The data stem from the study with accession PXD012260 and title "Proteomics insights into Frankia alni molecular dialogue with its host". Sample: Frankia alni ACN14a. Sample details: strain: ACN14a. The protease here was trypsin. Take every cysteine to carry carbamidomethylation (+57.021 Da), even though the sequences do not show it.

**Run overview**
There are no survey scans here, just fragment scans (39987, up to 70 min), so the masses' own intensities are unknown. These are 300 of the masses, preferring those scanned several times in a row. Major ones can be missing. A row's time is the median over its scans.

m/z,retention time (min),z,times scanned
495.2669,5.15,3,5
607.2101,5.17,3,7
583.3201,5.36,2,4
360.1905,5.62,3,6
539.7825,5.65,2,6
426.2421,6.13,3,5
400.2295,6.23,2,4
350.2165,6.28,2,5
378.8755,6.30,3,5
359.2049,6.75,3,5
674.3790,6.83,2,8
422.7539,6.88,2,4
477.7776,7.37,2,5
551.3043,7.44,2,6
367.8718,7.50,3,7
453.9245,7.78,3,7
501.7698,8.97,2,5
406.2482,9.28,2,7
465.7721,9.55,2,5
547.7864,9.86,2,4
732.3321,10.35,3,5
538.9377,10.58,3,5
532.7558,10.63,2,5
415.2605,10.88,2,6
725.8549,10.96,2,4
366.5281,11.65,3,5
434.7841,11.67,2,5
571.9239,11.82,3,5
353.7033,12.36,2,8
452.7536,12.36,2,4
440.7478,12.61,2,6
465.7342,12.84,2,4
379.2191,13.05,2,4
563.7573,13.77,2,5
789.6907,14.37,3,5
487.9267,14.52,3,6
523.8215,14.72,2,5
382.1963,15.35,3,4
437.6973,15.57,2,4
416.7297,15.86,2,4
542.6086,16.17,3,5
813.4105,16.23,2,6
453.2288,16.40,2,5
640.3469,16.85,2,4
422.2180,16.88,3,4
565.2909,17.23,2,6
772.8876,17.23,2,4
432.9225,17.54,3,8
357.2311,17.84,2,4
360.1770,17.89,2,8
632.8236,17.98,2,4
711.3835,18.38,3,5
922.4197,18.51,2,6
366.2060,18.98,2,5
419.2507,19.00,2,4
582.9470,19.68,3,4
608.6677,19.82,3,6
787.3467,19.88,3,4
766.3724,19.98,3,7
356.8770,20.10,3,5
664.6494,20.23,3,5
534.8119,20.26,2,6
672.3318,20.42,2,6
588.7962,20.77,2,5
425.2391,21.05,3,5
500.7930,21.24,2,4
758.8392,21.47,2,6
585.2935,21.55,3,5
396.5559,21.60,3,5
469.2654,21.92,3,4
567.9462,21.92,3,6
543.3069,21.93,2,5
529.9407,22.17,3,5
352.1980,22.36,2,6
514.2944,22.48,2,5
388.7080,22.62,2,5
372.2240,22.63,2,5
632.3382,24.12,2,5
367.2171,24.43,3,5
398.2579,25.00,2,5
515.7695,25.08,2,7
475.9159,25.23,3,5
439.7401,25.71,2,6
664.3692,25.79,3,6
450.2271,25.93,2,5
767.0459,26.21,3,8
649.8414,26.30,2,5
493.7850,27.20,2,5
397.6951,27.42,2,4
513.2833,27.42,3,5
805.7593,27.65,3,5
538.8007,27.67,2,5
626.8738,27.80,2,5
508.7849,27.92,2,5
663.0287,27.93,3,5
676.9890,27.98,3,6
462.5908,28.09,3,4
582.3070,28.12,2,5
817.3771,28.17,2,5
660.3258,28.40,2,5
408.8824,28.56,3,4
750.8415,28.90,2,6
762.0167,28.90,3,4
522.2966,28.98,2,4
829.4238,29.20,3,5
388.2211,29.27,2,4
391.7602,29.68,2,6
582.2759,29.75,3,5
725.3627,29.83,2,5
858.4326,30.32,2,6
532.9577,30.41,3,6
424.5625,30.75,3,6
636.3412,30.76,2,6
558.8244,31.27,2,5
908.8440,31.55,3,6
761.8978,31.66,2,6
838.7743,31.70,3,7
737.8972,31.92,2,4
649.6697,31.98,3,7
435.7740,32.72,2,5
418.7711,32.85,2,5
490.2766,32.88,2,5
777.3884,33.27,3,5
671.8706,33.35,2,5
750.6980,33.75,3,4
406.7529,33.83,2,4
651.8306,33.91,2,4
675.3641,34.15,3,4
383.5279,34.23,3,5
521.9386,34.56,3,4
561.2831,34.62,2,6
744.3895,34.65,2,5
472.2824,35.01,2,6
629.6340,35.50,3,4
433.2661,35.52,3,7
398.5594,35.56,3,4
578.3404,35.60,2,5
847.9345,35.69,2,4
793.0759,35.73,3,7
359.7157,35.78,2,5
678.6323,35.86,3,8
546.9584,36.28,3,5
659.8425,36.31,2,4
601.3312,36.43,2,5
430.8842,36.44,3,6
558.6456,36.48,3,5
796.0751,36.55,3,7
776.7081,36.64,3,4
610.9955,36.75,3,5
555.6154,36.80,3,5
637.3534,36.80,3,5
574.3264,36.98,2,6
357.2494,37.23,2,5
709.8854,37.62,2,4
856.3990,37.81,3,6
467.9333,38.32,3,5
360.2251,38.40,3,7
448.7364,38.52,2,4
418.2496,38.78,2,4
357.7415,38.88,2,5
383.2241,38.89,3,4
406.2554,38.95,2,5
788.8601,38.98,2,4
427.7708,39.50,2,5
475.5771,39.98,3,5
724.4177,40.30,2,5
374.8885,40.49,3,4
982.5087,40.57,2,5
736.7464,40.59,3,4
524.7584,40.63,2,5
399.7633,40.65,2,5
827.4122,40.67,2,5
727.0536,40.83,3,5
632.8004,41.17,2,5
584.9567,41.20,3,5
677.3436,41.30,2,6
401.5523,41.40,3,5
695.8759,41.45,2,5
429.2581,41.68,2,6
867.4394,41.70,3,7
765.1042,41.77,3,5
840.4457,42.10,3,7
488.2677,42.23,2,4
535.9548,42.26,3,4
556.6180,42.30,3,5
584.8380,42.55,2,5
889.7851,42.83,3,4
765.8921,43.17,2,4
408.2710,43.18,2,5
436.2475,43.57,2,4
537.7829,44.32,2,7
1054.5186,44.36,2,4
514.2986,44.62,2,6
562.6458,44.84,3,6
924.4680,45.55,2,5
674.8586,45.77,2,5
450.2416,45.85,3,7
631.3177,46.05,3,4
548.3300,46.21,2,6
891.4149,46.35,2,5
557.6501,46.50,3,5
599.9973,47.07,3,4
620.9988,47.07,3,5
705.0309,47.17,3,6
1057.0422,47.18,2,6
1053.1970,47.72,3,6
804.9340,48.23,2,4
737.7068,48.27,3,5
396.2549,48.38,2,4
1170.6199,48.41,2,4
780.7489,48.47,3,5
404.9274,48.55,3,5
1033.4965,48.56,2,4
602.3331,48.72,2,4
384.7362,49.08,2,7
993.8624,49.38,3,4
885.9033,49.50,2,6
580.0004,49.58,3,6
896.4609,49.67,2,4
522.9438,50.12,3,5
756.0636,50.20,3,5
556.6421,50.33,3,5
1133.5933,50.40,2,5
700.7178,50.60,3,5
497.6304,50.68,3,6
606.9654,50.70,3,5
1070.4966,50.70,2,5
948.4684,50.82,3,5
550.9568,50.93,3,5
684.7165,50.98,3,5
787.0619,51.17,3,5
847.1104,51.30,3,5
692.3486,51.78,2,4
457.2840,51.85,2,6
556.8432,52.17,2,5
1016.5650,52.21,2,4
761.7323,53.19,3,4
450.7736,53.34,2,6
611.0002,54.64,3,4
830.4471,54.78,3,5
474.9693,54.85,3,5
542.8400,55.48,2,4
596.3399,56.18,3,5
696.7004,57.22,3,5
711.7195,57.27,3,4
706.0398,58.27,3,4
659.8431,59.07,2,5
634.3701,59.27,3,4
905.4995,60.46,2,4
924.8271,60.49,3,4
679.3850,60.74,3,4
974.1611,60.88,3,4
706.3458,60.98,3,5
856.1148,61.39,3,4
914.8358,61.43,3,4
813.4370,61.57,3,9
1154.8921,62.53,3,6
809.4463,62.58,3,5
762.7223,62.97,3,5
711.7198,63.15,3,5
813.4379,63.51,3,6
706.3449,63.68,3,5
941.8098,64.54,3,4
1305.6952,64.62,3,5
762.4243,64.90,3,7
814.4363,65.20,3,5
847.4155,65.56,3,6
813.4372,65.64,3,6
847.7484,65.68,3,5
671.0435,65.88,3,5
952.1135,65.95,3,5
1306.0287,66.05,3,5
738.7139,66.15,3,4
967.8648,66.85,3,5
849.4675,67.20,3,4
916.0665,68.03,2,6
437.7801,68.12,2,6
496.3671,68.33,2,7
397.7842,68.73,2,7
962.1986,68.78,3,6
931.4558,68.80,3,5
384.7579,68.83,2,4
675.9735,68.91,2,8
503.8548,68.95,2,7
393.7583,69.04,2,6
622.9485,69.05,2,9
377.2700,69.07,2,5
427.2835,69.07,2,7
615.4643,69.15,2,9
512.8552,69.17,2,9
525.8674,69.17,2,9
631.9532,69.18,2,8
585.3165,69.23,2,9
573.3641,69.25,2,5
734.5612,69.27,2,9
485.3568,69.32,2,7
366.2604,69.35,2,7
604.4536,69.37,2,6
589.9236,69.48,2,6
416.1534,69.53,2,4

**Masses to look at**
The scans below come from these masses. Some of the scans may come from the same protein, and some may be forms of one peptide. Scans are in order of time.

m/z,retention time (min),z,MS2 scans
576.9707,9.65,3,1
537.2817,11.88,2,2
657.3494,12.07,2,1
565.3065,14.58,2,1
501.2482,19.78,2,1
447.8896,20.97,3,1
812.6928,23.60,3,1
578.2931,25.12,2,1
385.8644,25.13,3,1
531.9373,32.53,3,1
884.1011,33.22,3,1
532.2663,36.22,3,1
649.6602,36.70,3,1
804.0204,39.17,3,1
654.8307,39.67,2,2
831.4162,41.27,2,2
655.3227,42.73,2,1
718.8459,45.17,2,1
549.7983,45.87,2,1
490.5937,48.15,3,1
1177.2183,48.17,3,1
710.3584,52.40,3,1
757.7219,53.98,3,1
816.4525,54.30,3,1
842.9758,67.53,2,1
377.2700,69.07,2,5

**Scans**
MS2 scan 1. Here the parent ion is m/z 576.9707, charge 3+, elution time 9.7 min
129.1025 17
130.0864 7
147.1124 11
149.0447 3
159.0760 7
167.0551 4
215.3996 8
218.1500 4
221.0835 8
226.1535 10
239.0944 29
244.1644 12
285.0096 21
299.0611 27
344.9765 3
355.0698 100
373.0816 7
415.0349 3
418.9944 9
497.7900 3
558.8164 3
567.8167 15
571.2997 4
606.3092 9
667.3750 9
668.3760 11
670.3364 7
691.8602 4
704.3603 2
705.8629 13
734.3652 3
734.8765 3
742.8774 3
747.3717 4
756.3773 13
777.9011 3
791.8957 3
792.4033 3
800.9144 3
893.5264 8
First choice: VERDRQQIGEQATAK (confidence 90%)
Source protein: Protein GrpE (grpE, Q0RBC3)
Ion assignments: y1-H2O = 129.1025, b13²⁺ = 756.3773, b12²⁺ = 705.8629, y1 = 147.1124, b10²⁺ = 606.3092, b11²⁺ = 670.3364, y1-NH3 = 130.0864, b13-H2O²⁺ = 747.3717, y2 = 218.1500, parent-NH3³⁺ = 571.2997, b14²⁺ 13C = 792.4033, b14²⁺ = 791.8957, y7 = 704.3603

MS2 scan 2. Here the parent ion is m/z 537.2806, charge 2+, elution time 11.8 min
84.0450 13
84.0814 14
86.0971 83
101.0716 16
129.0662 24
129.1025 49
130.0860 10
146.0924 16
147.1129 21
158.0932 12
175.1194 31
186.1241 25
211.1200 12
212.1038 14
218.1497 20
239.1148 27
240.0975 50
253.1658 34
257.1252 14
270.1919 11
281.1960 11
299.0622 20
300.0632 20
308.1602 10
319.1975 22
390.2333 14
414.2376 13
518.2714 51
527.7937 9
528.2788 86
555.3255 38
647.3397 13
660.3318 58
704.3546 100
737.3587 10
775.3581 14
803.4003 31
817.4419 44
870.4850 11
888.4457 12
Relative to scan 1, the neutral mass is about 655.34 Da lighter. The peaks in common include scan 1's y1, y2 and y7.
First choice: QQIGEQATAK (confidence 99%)
Source protein: Protein GrpE (grpE, Q0RBC3)
Ion assignments: y7 = 704.3546, parent-H2O²⁺ = 528.2788, immonium L/I = 86.0971, b2-NH3 = 240.0975, y1-H2O = 129.1025, y8 = 817.4419, b2-H2O = 239.1148, y3 = 319.1975, y1 = 147.1129, y2 = 218.1497, a1 = 101.0716, b2 = 257.1252, y4 = 390.2333, immonium K-NH3 = 84.0814, y6 = 647.3397, immonium E-H2O = 84.0450, y1-NH3 = 130.0860, b7-H2O = 737.3587
Probably mixed in: GKLDPEASTR, 2+, precursor 537.28. Ions: y1 = 175.1194, b2 = 186.1241, b4 = 414.2376, y6 = 660.3318, y7 = 775.3581, y8 = 888.4457

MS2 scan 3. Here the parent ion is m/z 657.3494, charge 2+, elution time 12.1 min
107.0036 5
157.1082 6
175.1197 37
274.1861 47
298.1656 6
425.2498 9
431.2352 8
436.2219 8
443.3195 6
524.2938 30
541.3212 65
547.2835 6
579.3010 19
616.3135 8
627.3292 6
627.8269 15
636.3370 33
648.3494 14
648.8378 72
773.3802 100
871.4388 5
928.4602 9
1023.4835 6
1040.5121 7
First choice: RRIDPESGEVR (confidence 99%)
Source protein: Protein GrpE (grpE, Q0RBC3)
Ion assignments: y7 = 773.3802, parent-NH3²⁺ = 648.8378, b4 = 541.3212, y2 = 274.1861, y1 = 175.1197, b4-NH3 = 524.2938, y10²⁺ = 579.3010, parent-H2O²⁺ = 648.3494, b9 = 1040.5121, b9-NH3 = 1023.4835, y5 = 547.2835, y1-H2O = 157.1082
Probably mixed in: QGAGTGQGAGAGQGPGTGQGAGAR, 3+, precursor 656.98. Ions: y5 = 431.2352, y7 = 616.3135, y10 = 871.4388, y11 = 928.4602

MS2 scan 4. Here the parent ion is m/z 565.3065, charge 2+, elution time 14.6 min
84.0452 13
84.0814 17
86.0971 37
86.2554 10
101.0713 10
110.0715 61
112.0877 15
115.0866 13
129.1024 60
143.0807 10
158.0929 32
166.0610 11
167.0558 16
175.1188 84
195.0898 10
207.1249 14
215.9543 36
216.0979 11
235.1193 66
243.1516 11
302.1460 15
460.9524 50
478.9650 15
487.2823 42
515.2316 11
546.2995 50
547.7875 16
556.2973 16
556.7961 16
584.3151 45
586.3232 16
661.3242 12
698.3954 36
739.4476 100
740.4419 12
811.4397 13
First choice: AAGRLDAGVSGR (confidence 90%)
Source protein: Phosphoglycerate mutase 2 protein (FRAAL0174, Q0RU90)
Ion assignments: y1 = 175.1188, y6 = 546.2995, b6 = 584.3151, immonium L/I = 86.0971, y1-NH3 = 158.0929, parent-NH3²⁺ = 556.7961, parent-H2O²⁺ = 556.2973, y3-NH3 = 302.1460, immonium R-NH3 = 112.0877, b9 = 811.4397, a2 = 115.0866, y7 = 661.3242, b2 = 143.0807

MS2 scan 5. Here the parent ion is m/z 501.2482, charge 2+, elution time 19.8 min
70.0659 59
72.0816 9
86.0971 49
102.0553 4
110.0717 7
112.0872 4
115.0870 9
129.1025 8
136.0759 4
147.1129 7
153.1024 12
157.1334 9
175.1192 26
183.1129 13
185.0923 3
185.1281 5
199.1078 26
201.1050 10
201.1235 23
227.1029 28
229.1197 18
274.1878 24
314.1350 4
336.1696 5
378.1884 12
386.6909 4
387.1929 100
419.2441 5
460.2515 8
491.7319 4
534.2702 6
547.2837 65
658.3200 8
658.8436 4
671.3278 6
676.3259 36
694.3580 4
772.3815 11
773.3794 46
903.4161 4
Against scan 3, this peptide measures about 312.20 Da lighter. Recurring here: scan 3's y1, y2, y5 and y7. Moved by the same mass: that scan's b4 to 229.1197 (b2 here).
First choice: IDPESGEVR (confidence 99%)
Source protein: Protein GrpE (grpE, Q0RBC3)
Ion assignments: y7²⁺ = 387.1929, y5 = 547.2837, immonium P = 70.0659, immonium L/I = 86.0971, y7 = 773.3794, y6 = 676.3259, int(PE) = 227.1029, int(PE-CO) = 199.1078, y1 = 175.1192, y2 = 274.1878, a2 = 201.1235, b2 = 229.1197, y7-H2O²⁺ = 378.1884, immonium V = 72.0816, y4 = 460.2515, y6-H2O = 658.3200, int(PES) = 314.1350, immonium E = 102.0553, immonium R-NH3 = 112.0872

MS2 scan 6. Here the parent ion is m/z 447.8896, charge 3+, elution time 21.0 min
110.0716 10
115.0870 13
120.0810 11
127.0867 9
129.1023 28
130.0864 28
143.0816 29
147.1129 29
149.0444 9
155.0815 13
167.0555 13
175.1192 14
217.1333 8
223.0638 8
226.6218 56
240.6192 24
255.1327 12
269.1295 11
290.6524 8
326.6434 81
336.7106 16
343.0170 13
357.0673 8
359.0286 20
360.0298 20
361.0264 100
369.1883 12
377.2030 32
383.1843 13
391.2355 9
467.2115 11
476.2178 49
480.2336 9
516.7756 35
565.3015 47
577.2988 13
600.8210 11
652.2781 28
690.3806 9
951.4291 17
First choice: ARDHGDLEGPFK (confidence 99%)
Source protein: Protein GrpE (grpE, Q0RBC3)
Ion assignments: b6²⁺ = 326.6434, b9²⁺ = 476.2178, y1 = 147.1129, y1-NH3 = 130.0864, y1-H2O = 129.1023, b6 = 652.2781, b4²⁺ = 240.6192, b9 = 951.4291, b7²⁺ = 383.1843, y5 = 577.2988, b5²⁺ = 269.1295, immonium F = 120.0810, b9-H2O²⁺ = 467.2115, immonium H = 110.0716, y6 = 690.3806, y3 = 391.2355, b4 = 480.2336

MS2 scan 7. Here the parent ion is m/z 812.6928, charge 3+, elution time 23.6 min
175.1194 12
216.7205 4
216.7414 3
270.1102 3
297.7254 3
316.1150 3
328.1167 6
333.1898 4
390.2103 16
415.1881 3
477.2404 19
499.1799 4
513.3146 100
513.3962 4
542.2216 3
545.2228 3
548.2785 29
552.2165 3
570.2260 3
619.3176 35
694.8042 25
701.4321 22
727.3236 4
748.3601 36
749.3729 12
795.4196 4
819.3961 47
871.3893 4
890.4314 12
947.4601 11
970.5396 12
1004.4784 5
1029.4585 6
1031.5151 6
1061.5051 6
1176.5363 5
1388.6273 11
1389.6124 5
First choice: none found

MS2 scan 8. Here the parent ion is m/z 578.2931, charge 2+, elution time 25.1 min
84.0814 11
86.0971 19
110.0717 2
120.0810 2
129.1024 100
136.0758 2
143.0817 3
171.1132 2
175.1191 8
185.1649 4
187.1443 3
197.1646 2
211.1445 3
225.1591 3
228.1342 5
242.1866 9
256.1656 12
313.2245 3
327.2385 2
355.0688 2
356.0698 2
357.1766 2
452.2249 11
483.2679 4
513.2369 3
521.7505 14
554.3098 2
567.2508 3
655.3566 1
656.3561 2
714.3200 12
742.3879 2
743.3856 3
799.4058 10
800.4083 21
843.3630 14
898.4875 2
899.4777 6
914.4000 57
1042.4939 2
First choice: LKAEFDNYR (confidence 99%)
Source protein: Protein GrpE (grpE, Q0RBC3)
Ion assignments: y7 = 914.4000, immonium L/I = 86.0971, y6 = 843.3630, y8²⁺ = 521.7505, y5 = 714.3200, y3 = 452.2249, immonium K-NH3 = 84.0814, b2 = 242.1866, y1 = 175.1191, y4 = 567.2508, y8-NH3²⁺ = 513.2369, b3 = 313.2245, b2-NH3 = 225.1591, immonium Y = 136.0758, y8 = 1042.4939, immonium F = 120.0810

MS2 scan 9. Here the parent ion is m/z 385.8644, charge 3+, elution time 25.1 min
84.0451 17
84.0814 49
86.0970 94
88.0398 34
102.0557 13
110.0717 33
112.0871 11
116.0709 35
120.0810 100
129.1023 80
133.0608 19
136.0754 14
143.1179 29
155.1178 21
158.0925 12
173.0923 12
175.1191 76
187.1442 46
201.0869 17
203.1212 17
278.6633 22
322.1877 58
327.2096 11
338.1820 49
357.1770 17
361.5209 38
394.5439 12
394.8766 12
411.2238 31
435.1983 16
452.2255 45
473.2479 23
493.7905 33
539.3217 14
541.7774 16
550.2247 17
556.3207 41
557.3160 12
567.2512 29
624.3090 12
The same neutral mass as scan 8, at another charge and at about the same time. The peaks in common include scan 8's y1, y3 and y4.
First choice: LKAEFDNYR (confidence 98%)
Source protein: Protein GrpE (grpE, Q0RBC3)
Ion assignments: immonium F = 120.0810, immonium L/I = 86.0970, y1 = 175.1191, y2 = 338.1820, immonium K-NH3 = 84.0814, y3 = 452.2255, immonium D = 88.0398, y4 = 567.2512, immonium E-H2O = 84.0451, y4-NH3 = 550.2247, y3-NH3 = 435.1983, immonium Y = 136.0754, immonium E = 102.0557, y1-NH3 = 158.0925, immonium R-NH3 = 112.0871

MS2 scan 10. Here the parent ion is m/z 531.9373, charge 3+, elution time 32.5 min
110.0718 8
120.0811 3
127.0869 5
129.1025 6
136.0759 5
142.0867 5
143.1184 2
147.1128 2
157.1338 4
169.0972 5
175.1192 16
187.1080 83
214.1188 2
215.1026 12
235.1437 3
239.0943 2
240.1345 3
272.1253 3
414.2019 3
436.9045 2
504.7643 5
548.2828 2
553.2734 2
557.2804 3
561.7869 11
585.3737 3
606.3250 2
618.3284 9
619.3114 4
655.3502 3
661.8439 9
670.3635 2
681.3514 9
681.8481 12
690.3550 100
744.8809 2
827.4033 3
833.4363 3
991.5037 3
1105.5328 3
First choice: DVGSLNGTYLNRER (confidence 90%)
Source protein: FHA domain-containing protein (FRAAL2271, Q0RNG8)
Ion assignments: y12²⁺ = 690.3550, a2 = 187.1080, y1 = 175.1192, b2 = 215.1026, y12-NH3²⁺ = 681.8481, y9²⁺ = 561.7869, y10²⁺ = 618.3284, y12-H2O²⁺ = 681.3514, y11²⁺ = 661.8439, y8²⁺ = 504.7643, immonium Y = 136.0759, y4-NH3 = 557.2804, y8-NH3 = 991.5037, y9-NH3 = 1105.5328, b3 = 272.1253, y5-NH3 = 670.3635, y9-NH3²⁺ = 553.2734

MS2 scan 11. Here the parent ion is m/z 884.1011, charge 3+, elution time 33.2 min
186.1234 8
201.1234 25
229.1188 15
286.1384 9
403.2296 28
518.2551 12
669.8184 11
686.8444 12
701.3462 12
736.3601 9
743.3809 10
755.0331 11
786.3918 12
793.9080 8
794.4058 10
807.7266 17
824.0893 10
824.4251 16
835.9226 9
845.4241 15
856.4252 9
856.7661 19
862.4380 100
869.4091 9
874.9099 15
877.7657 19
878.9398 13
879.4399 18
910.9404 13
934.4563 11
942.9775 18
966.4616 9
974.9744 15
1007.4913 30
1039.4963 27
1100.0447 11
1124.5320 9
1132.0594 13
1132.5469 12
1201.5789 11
First choice: no reliable match

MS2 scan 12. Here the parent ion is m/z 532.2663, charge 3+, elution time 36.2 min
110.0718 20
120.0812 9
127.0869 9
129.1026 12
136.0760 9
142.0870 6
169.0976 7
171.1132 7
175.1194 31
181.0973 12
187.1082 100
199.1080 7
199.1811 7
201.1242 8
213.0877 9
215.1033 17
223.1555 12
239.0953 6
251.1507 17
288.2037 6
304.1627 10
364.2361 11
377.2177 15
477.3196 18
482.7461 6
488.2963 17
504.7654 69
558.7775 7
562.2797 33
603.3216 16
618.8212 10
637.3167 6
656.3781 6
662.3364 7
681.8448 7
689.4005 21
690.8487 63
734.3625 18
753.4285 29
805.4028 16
Relative to scan 10, the neutral mass is about 0.99 Da heavier. The peaks in common include scan 10's b2, y1 and y8²⁺. Shifted by that mass, divided by the ion's charge: that scan's y9²⁺ to 562.2797, y10²⁺ to 618.8212, y11²⁺ to 662.3364, y12²⁺ to 690.8487.
First choice: DVGSLN(deam)GTYLNRER (confidence 98%)
Source protein: FHA domain-containing protein (FRAAL2271, Q0RNG8)
Ion assignments: a2 = 187.1082, y8²⁺ = 504.7654, y12²⁺ = 690.8487, y9²⁺ = 562.2797, y1 = 175.1194, b2 = 215.1033, y10²⁺ = 618.8212, y2 = 304.1627, immonium Y = 136.0760, int(SL) = 201.1242, y12-H2O²⁺ = 681.8448, y11²⁺ = 662.3364, b12-H2O²⁺ = 637.3167

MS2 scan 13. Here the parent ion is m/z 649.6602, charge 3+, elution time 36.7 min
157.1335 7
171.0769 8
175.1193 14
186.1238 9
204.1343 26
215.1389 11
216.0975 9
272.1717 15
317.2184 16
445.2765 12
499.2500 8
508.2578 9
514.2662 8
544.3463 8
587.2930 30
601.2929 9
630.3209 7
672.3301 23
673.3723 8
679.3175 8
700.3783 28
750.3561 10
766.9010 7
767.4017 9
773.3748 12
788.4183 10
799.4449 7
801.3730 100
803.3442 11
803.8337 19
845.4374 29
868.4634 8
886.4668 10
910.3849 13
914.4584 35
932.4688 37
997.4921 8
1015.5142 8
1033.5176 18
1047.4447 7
First choice: ERIDSAELTSGDEVQIGK (confidence 99%)
Source protein: FHA domain-containing protein (FRAAL2271, Q0RNG8)
Ion assignments: b7 = 801.3730, y9 = 932.4688, b8 = 914.4584, y8 = 845.4374, y2 = 204.1343, b6 = 672.3301, y10 = 1033.5176, y3 = 317.2184, a7 = 773.3748, y4 = 445.2765, int(LT) = 215.1389, y7 = 788.4183, a8 = 886.4668, b5 = 601.2929, b9²⁺ = 508.2578, y2-H2O = 186.1238, y5 = 544.3463, b9-H2O²⁺ = 499.2500, b9 = 1015.5142, b9-H2O = 997.4921, b4 = 514.2662

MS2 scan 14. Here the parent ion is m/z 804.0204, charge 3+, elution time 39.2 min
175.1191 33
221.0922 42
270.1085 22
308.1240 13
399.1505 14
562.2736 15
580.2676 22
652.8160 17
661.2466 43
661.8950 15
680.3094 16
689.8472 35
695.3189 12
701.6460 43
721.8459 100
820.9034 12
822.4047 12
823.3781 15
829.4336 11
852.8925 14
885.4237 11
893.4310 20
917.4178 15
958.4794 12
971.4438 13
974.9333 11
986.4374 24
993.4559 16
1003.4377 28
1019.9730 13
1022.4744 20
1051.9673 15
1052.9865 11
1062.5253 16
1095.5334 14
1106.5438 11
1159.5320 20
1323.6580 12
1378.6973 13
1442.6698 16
First choice: YGSPGDEFDPSVHEALM(ox)HSYR (confidence 99%)
Source protein: Protein GrpE (grpE, Q0RBC3)
Ion assignments: y12²⁺ = 721.8459, int(PGDEFD) = 661.2466, y18³⁺ = 701.6460, b2 = 221.0922, y12-CH4SO²⁺ = 689.8472, y1 = 175.1191, y17²⁺ = 1003.4377, y9²⁺ = 580.2676, int(PGD) = 270.1085, y9 = 1159.5320, y8 = 1022.4744, y7 = 893.4310, y4 = 562.2736, y18²⁺ = 1051.9673, y15²⁺ = 917.4178, int(PGDE) = 399.1505, y14²⁺ = 852.8925, y9-CH4SO = 1095.5334, y18-CH4SO²⁺ = 1019.9730, y17-CH4SO²⁺ = 971.4438, b3 = 308.1240, y8-CH4SO = 958.4794, y7-CH4SO = 829.4336, y16²⁺ = 974.9333

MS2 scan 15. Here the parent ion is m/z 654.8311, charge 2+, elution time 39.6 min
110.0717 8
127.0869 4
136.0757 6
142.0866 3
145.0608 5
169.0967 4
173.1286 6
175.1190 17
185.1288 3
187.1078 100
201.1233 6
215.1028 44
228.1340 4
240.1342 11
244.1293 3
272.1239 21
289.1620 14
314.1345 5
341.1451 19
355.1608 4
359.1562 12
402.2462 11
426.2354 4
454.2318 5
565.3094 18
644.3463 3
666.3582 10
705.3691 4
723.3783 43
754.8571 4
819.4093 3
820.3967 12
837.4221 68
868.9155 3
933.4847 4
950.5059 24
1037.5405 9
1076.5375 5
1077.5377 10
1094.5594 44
Relative to scan 10, this peptide measures about 285.14 Da lighter. Shared peaks include that scan's b2, b3 and y1.
First choice: DVGSLNGTYLNR (confidence 99%)
Source protein: FHA domain-containing protein (FRAAL2271, Q0RNG8)
Ion assignments: a2 = 187.1078, y7 = 837.4221, b2 = 215.1028, y10 = 1094.5594, y6 = 723.3783, y8 = 950.5059, b3 = 272.1239, b4-H2O = 341.1451, y4 = 565.3094, y1 = 175.1190, y2 = 289.1620, b4 = 359.1562, y7-NH3 = 820.3967, y3 = 402.2462, y5 = 666.3582, y10-NH3 = 1077.5377, y9 = 1037.5405, int(SL-CO) = 173.1286, immonium Y = 136.0757, int(SL) = 201.1233, int(GS) = 145.0608, b5-H2O = 454.2318, y6-H2O = 705.3691, y8-NH3 = 933.4847, int(LN) = 228.1340, a3 = 244.1293, y7-H2O = 819.4093

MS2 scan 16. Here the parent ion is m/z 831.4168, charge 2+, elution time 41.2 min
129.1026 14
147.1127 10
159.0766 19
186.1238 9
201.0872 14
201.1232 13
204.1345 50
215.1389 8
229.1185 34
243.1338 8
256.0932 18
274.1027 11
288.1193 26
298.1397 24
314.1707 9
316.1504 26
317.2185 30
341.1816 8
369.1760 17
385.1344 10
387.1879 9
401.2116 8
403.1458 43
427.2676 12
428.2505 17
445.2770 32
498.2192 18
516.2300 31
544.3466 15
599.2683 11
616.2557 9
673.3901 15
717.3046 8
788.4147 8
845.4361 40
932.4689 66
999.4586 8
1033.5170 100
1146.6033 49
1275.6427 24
Compared with scan 13, this peptide measures about 285.14 Da lighter. Shared peaks include scan 13's y2, y3, y4, y5, y7, y8, y9 and y10. Shifted by that mass: scan 13's b5 to 316.1504 (b3 here), b6 to 387.1879 (b4 here), b7 to 516.2300 (b5 here).
First choice: IDSAELTSGDEVQIGK (confidence 99%)
Source protein: FHA domain-containing protein (FRAAL2271, Q0RNG8)
Ion assignments: y10 = 1033.5170, y9 = 932.4689, y2 = 204.1345, y11 = 1146.6033, int(DSAE) = 403.1458, y8 = 845.4361, b2 = 229.1185, y4 = 445.2770, b5 = 516.2300, y3 = 317.2185, int(SAE) = 288.1193, b3 = 316.1504, y12 = 1275.6427, b3-H2O = 298.1397, int(SA) = 159.0766, int(DSA-H2O) = 256.0932, b5-H2O = 498.2192, y4-NH3 = 428.2505, b4-H2O = 369.1760, y6 = 673.3901, y5 = 544.3466, int(AE) = 201.0872, y1-H2O = 129.1026, a2 = 201.1232, y4-H2O = 427.2676, int(DSA) = 274.1027, y1 = 147.1127, int(AEL) = 314.1707, y2-H2O = 186.1238, b4 = 387.1879, int(LT) = 215.1389, int(EL) = 243.1338, y7 = 788.4147

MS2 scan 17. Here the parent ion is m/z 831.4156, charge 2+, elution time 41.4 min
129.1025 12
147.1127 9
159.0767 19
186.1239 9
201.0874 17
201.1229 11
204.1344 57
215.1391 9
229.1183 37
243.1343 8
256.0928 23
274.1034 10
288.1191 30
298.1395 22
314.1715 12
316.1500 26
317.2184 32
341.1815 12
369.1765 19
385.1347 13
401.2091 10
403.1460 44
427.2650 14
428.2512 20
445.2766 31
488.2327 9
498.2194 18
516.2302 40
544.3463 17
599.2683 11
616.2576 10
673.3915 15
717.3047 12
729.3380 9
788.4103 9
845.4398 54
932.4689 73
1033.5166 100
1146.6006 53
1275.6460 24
Same precursor as scan 16 and at about the same time. Recurring here: scan 16's y5, y6, y7, y8, y9, y10, y11 and y12.
First choice: IDSAELTSGDEVQIGK (confidence 99%)
Source protein: FHA domain-containing protein (FRAAL2271, Q0RNG8)
Ion assignments: y10 = 1033.5166, y9 = 932.4689, y2 = 204.1344, y8 = 845.4398, y11 = 1146.6006, int(DSAE) = 403.1460, b5 = 516.2302, b2 = 229.1183, y3 = 317.2184, y4 = 445.2766, int(SAE) = 288.1191, b3 = 316.1500, y12 = 1275.6460, int(DSA-H2O) = 256.0928, b3-H2O = 298.1395, y4-NH3 = 428.2512, int(SA) = 159.0767, b4-H2O = 369.1765, b5-H2O = 498.2194, y5 = 544.3463, int(AE) = 201.0874, y6 = 673.3915, y4-H2O = 427.2650, int(AEL) = 314.1715, y1-H2O = 129.1025, a2 = 201.1229, int(DSA) = 274.1034, y1 = 147.1127, int(LT) = 215.1391, y2-H2O = 186.1239, y7 = 788.4103, a5 = 488.2327, int(EL) = 243.1343

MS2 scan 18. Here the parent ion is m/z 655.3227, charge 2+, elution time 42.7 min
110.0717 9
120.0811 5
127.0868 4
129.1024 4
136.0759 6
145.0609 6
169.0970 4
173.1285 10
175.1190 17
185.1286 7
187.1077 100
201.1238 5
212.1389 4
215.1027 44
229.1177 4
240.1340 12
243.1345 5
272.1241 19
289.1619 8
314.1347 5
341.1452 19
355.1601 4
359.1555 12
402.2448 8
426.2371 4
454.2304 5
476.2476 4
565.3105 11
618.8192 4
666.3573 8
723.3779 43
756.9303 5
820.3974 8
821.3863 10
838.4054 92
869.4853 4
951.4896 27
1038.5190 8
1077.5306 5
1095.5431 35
Against scan 15, this peptide measures about 0.98 Da heavier. Shared peaks include scan 15's b3, b4, y1, y2, y3, y4, y5 and y6. Shifted by that mass: that scan's y7 to 838.4054, y8 to 951.4896, y9 to 1038.5190, y10 to 1095.5431.
First choice: DVGSLN(deam)GTYLNR (confidence 99%)
Source protein: FHA domain-containing protein (FRAAL2271, Q0RNG8)
Ion assignments: a2 = 187.1077, y7 = 838.4054, b2 = 215.1027, y6 = 723.3779, y10 = 1095.5431, y8 = 951.4896, b3 = 272.1241, b4-H2O = 341.1452, y1 = 175.1190, b4 = 359.1555, y4 = 565.3105, int(SL-CO) = 173.1285, y7-NH3 = 821.3863, y2 = 289.1619, y7-H2O = 820.3974, y9 = 1038.5190, y5 = 666.3573, y3 = 402.2448, immonium Y = 136.0759, int(GS) = 145.0609, b5-H2O = 454.2304, y10-H2O = 1077.5306, int(SL) = 201.1238, y8²⁺ = 476.2476, int(LN(deam)) = 229.1177

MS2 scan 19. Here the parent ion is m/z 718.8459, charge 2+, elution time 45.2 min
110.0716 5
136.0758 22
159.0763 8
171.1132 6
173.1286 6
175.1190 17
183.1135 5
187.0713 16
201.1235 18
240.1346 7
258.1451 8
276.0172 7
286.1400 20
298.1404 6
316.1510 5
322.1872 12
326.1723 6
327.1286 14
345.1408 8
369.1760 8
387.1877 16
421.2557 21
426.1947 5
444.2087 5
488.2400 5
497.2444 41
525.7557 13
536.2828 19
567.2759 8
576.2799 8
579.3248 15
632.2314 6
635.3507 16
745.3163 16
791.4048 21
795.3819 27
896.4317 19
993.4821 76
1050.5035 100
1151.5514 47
First choice: ADVTGPTCVDVFR (confidence 99%)
Source protein: Protein GrpE (grpE, Q0RBC3)
Ion assignments: y9 = 1050.5035, y8 = 993.4821, y10 = 1151.5514, y8²⁺ = 497.2444, y6 = 795.3819, y3 = 421.2557, b3 = 286.1400, y7 = 896.4317, y4 = 536.2828, int(VT) = 201.1235, y1 = 175.1190, b2 = 187.0713, y5 = 635.3507, b4 = 387.1877, y9²⁺ = 525.7557, y2 = 322.1872, b4-H2O = 369.1760, a2 = 159.0763, y10-H2O²⁺ = 567.2759, a3 = 258.1451, y10²⁺ = 576.2799, int(VT-CO) = 173.1286, int(DVT-H2O) = 298.1404, int(DVT) = 316.1510, b5 = 444.2087, y8-H2O²⁺ = 488.2400, int(VT-H2O) = 183.1135, b5-H2O = 426.1947

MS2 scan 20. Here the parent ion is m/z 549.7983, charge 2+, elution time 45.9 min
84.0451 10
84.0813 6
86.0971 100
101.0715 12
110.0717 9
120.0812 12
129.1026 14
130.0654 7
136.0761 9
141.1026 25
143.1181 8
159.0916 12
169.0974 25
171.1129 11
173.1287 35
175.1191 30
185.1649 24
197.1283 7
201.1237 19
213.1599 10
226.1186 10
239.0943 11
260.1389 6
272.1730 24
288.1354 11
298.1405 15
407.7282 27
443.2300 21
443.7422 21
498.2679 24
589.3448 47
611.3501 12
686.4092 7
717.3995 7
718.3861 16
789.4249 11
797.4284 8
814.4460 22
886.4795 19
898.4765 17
First choice: TVTWLPEPR (confidence 99%)
Source protein: CBS domain-containing protein (FRAAL1636, Q0RQ85)
Ion assignments: immonium L/I = 86.0971, a2 = 173.1287, y1 = 175.1191, y2 = 272.1730, y4 = 498.2679, b2 = 201.1237, y7 = 898.4765, immonium W = 159.0916, y5 = 611.3501, immonium E-H2O = 84.0451, y6 = 797.4284

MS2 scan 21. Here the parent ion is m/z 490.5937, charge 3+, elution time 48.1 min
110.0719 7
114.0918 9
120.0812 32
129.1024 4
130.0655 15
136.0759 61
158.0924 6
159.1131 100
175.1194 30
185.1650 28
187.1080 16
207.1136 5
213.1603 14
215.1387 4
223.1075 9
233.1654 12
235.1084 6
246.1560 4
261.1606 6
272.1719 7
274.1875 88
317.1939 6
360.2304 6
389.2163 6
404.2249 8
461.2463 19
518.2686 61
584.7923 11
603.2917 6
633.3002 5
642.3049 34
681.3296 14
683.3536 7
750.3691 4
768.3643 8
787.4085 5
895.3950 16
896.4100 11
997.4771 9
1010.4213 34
First choice: LVFLTGASYGGSAAR (confidence 90%)
Source protein: FHA domain-containing protein (FRAAL2271, Q0RNG8)
Ion assignments: immonium Y = 136.0759, y6 = 518.2686, immonium F = 120.0812, y1 = 175.1194, a2 = 185.1650, y5 = 461.2463, b2 = 213.1603, y7 = 681.3296, int(FL-CO) = 233.1654, y11 = 997.4771, y8 = 768.3643, y4 = 404.2249, int(FL) = 261.1606, y1-NH3 = 158.0924, y3 = 317.1939, b3 = 360.2304, int(LT) = 215.1387, y2 = 246.1560

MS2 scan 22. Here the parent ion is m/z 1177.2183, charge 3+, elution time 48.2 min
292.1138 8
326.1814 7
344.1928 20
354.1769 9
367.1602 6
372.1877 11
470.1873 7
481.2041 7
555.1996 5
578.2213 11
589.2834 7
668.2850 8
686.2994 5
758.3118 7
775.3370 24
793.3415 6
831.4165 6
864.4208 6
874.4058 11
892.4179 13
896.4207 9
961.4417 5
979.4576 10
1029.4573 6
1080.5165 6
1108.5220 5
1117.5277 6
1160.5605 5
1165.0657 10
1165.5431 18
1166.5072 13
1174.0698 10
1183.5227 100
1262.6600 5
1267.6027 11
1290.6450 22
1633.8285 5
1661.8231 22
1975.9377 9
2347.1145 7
First choice: GGSGLPDEQAAQRPSPIPDDTGSIPGPDNGGPTVSAD (confidence 60%)
Source protein: Protein GrpE (grpE, Q0RBC3), if the peptide is right
Ion assignments: y13 = 1183.5227, b17 = 1661.8231, a5 = 344.1928, b24-NH3²⁺ = 1165.5431, b5 = 372.1877, b13 = 1267.6027, b24²⁺ = 1174.0698, b24-H2O²⁺ = 1165.0657, b5-H2O = 354.1769, y3 = 292.1138, b24 = 2347.1145, int(PGPDN) = 481.2041, int(PDEQ) = 470.1873, y6 = 589.2834, y11 = 1029.4573, int(PGPD) = 367.1602, b23²⁺ = 1117.5277, b17²⁺ = 831.4165, b23-H2O²⁺ = 1108.5220, a17 = 1633.8285

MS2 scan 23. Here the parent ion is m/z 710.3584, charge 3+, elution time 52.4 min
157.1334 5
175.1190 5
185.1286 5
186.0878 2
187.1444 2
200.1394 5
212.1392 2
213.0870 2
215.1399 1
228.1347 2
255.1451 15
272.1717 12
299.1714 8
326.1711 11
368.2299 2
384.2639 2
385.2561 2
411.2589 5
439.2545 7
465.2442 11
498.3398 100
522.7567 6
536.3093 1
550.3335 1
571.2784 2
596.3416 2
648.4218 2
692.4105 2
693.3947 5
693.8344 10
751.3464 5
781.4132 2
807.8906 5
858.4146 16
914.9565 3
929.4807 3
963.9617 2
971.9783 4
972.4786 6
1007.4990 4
First choice: unidentified

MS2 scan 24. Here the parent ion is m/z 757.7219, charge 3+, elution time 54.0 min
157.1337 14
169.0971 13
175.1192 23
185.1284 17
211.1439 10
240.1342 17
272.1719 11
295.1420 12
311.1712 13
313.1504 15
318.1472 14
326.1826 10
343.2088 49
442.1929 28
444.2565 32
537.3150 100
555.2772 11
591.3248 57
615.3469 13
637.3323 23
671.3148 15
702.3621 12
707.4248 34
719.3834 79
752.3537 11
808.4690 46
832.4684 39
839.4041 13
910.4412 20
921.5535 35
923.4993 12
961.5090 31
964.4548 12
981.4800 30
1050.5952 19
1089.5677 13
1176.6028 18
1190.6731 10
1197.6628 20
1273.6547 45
First choice: unassigned
A peptide near this m/z would explain some peaks: LGM(ox)FELTGLPPAPR, 2+, precursor 757.91. Ions: y1 = 175.1192, y2 = 272.1719, b3 = 318.1472, y3 = 343.2088, y5 = 537.3150, y7 = 707.4248, y8 = 808.4690, y9 = 921.5535, y10 = 1050.5952, y11 = 1197.6628

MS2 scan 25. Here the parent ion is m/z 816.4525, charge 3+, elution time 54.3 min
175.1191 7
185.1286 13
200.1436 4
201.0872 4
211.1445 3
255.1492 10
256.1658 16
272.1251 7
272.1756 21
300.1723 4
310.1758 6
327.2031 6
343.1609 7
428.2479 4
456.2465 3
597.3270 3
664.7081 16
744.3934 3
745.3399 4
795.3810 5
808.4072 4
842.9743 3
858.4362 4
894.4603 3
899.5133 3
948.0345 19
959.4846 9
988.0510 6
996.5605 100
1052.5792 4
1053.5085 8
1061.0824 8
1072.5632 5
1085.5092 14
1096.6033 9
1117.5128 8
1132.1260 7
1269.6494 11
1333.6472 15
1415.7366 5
First choice: ALAAEPPIIRPPEVVVCSPYLR (confidence 99%)
Source protein: Phosphoglycerate mutase 2 protein (FRAAL0174, Q0RU90)
Ion assignments: y17²⁺ = 996.5605, y16²⁺ = 948.0345, b3 = 256.1658, b2 = 185.1286, y19²⁺ = 1096.6033, y18²⁺ = 1061.0824, int(AAE) = 272.1251, y1 = 175.1191, y20²⁺ = 1132.1260, y17-NH3²⁺ = 988.0510, b4 = 327.2031, y12 = 1415.7366, y6 = 795.3810, int(AE) = 201.0872, y18-NH3²⁺ = 1052.5792, a5 = 428.2479, y7 = 894.4603, b5 = 456.2465, int(PI) = 211.1445, y14²⁺ = 842.9743, y15²⁺ = 899.5133
Probably mixed in: WLGGM(ox)LTNFSTVYK, 2+, precursor 816.91. Ions: b2 = 300.1723, y2 = 310.1758, y5 = 597.3270, y6 = 744.3934, y7 = 858.4362, y8 = 959.4846, y9 = 1072.5632, y12 = 1333.6472

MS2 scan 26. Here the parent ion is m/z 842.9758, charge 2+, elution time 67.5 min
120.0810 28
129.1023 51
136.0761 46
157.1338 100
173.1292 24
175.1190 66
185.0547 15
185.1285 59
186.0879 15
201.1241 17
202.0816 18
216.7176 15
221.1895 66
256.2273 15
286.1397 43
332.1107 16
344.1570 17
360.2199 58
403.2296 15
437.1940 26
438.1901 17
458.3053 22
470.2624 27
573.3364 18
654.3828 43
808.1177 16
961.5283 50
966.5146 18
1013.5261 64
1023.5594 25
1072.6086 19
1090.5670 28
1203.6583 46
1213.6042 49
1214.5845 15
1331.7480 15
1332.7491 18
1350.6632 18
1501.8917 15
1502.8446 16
First choice: not identified

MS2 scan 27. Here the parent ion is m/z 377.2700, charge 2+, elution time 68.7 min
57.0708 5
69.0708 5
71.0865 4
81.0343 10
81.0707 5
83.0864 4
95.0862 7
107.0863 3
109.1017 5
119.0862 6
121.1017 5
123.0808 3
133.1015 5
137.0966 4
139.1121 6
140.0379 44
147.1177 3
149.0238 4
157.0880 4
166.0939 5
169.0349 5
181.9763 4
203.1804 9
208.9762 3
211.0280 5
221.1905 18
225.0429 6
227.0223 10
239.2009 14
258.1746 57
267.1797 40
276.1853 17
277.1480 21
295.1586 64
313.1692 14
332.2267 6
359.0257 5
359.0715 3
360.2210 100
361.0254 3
First choice: no peptide assigned

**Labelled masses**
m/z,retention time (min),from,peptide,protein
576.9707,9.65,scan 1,VERDRQQIGEQATAK,grpE
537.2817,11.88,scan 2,QQIGEQATAK,grpE
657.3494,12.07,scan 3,RRIDPESGEVR,grpE
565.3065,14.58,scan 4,AAGRLDAGVSGR,Phosphoglycerate mutase 2 protein (Q0RU90)
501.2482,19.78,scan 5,IDPESGEVR,grpE
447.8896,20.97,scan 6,ARDHGDLEGPFK,grpE
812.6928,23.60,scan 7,unknown,-
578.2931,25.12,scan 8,LKAEFDNYR,grpE
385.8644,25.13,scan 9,LKAEFDNYR,grpE
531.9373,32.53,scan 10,DVGSLNGTYLNRER,FHA domain-containing protein (Q0RNG8)
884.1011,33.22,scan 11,unknown,-
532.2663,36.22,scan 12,DVGSLN(deam)GTYLNRER,FHA domain-containing protein (Q0RNG8)
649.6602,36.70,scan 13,ERIDSAELTSGDEVQIGK,FHA domain-containing protein (Q0RNG8)
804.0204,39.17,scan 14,YGSPGDEFDPSVHEALM(ox)HSYR,grpE
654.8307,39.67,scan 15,DVGSLNGTYLNR,FHA domain-containing protein (Q0RNG8)
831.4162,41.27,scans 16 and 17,IDSAELTSGDEVQIGK,FHA domain-containing protein (Q0RNG8)
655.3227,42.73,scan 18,DVGSLN(deam)GTYLNR,FHA domain-containing protein (Q0RNG8)
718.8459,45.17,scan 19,ADVTGPTCVDVFR,grpE
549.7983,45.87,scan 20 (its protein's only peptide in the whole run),TVTWLPEPR,CBS domain-containing protein (Q0RQ85) (rests on one peptide)
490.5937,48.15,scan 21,LVFLTGASYGGSAAR,FHA domain-containing protein (Q0RNG8)
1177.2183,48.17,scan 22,GGSGLPDEQAAQRPSPIPDDTGSIPGPDNGGPTVSAD (uncertain),"grpE, if the peptide is right"
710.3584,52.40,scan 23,unknown,-
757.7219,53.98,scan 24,unknown,-
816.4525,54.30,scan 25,ALAAEPPIIRPPEVVVCSPYLR,Phosphoglycerate mutase 2 protein (Q0RU90)
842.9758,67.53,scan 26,unknown,-
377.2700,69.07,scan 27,unknown,-

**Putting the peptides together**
- Scans 1, 2, 3, 5, 6, 8, 9, 14 and 19: 8 peptides of Protein GrpE (grpE, Q0RBC3). These scans cover residues 5-15, 60-68, 71-85, 100-111 and 129-162 of its 237 residues. Scan 22 may belong here too.
- Scans 4 and 25: 2 peptides of Phosphoglycerate mutase 2 protein (FRAAL0174, Q0RU90). These scans cover residues 29-40 and 60-81 of its 243 residues.
- Scans 10, 12, 13, 15, 16, 17, 18 and 21: 5 peptides of FHA domain-containing protein (FRAAL2271, Q0RNG8). These scans cover residues 105-134 and 137-151 of its 151 residues.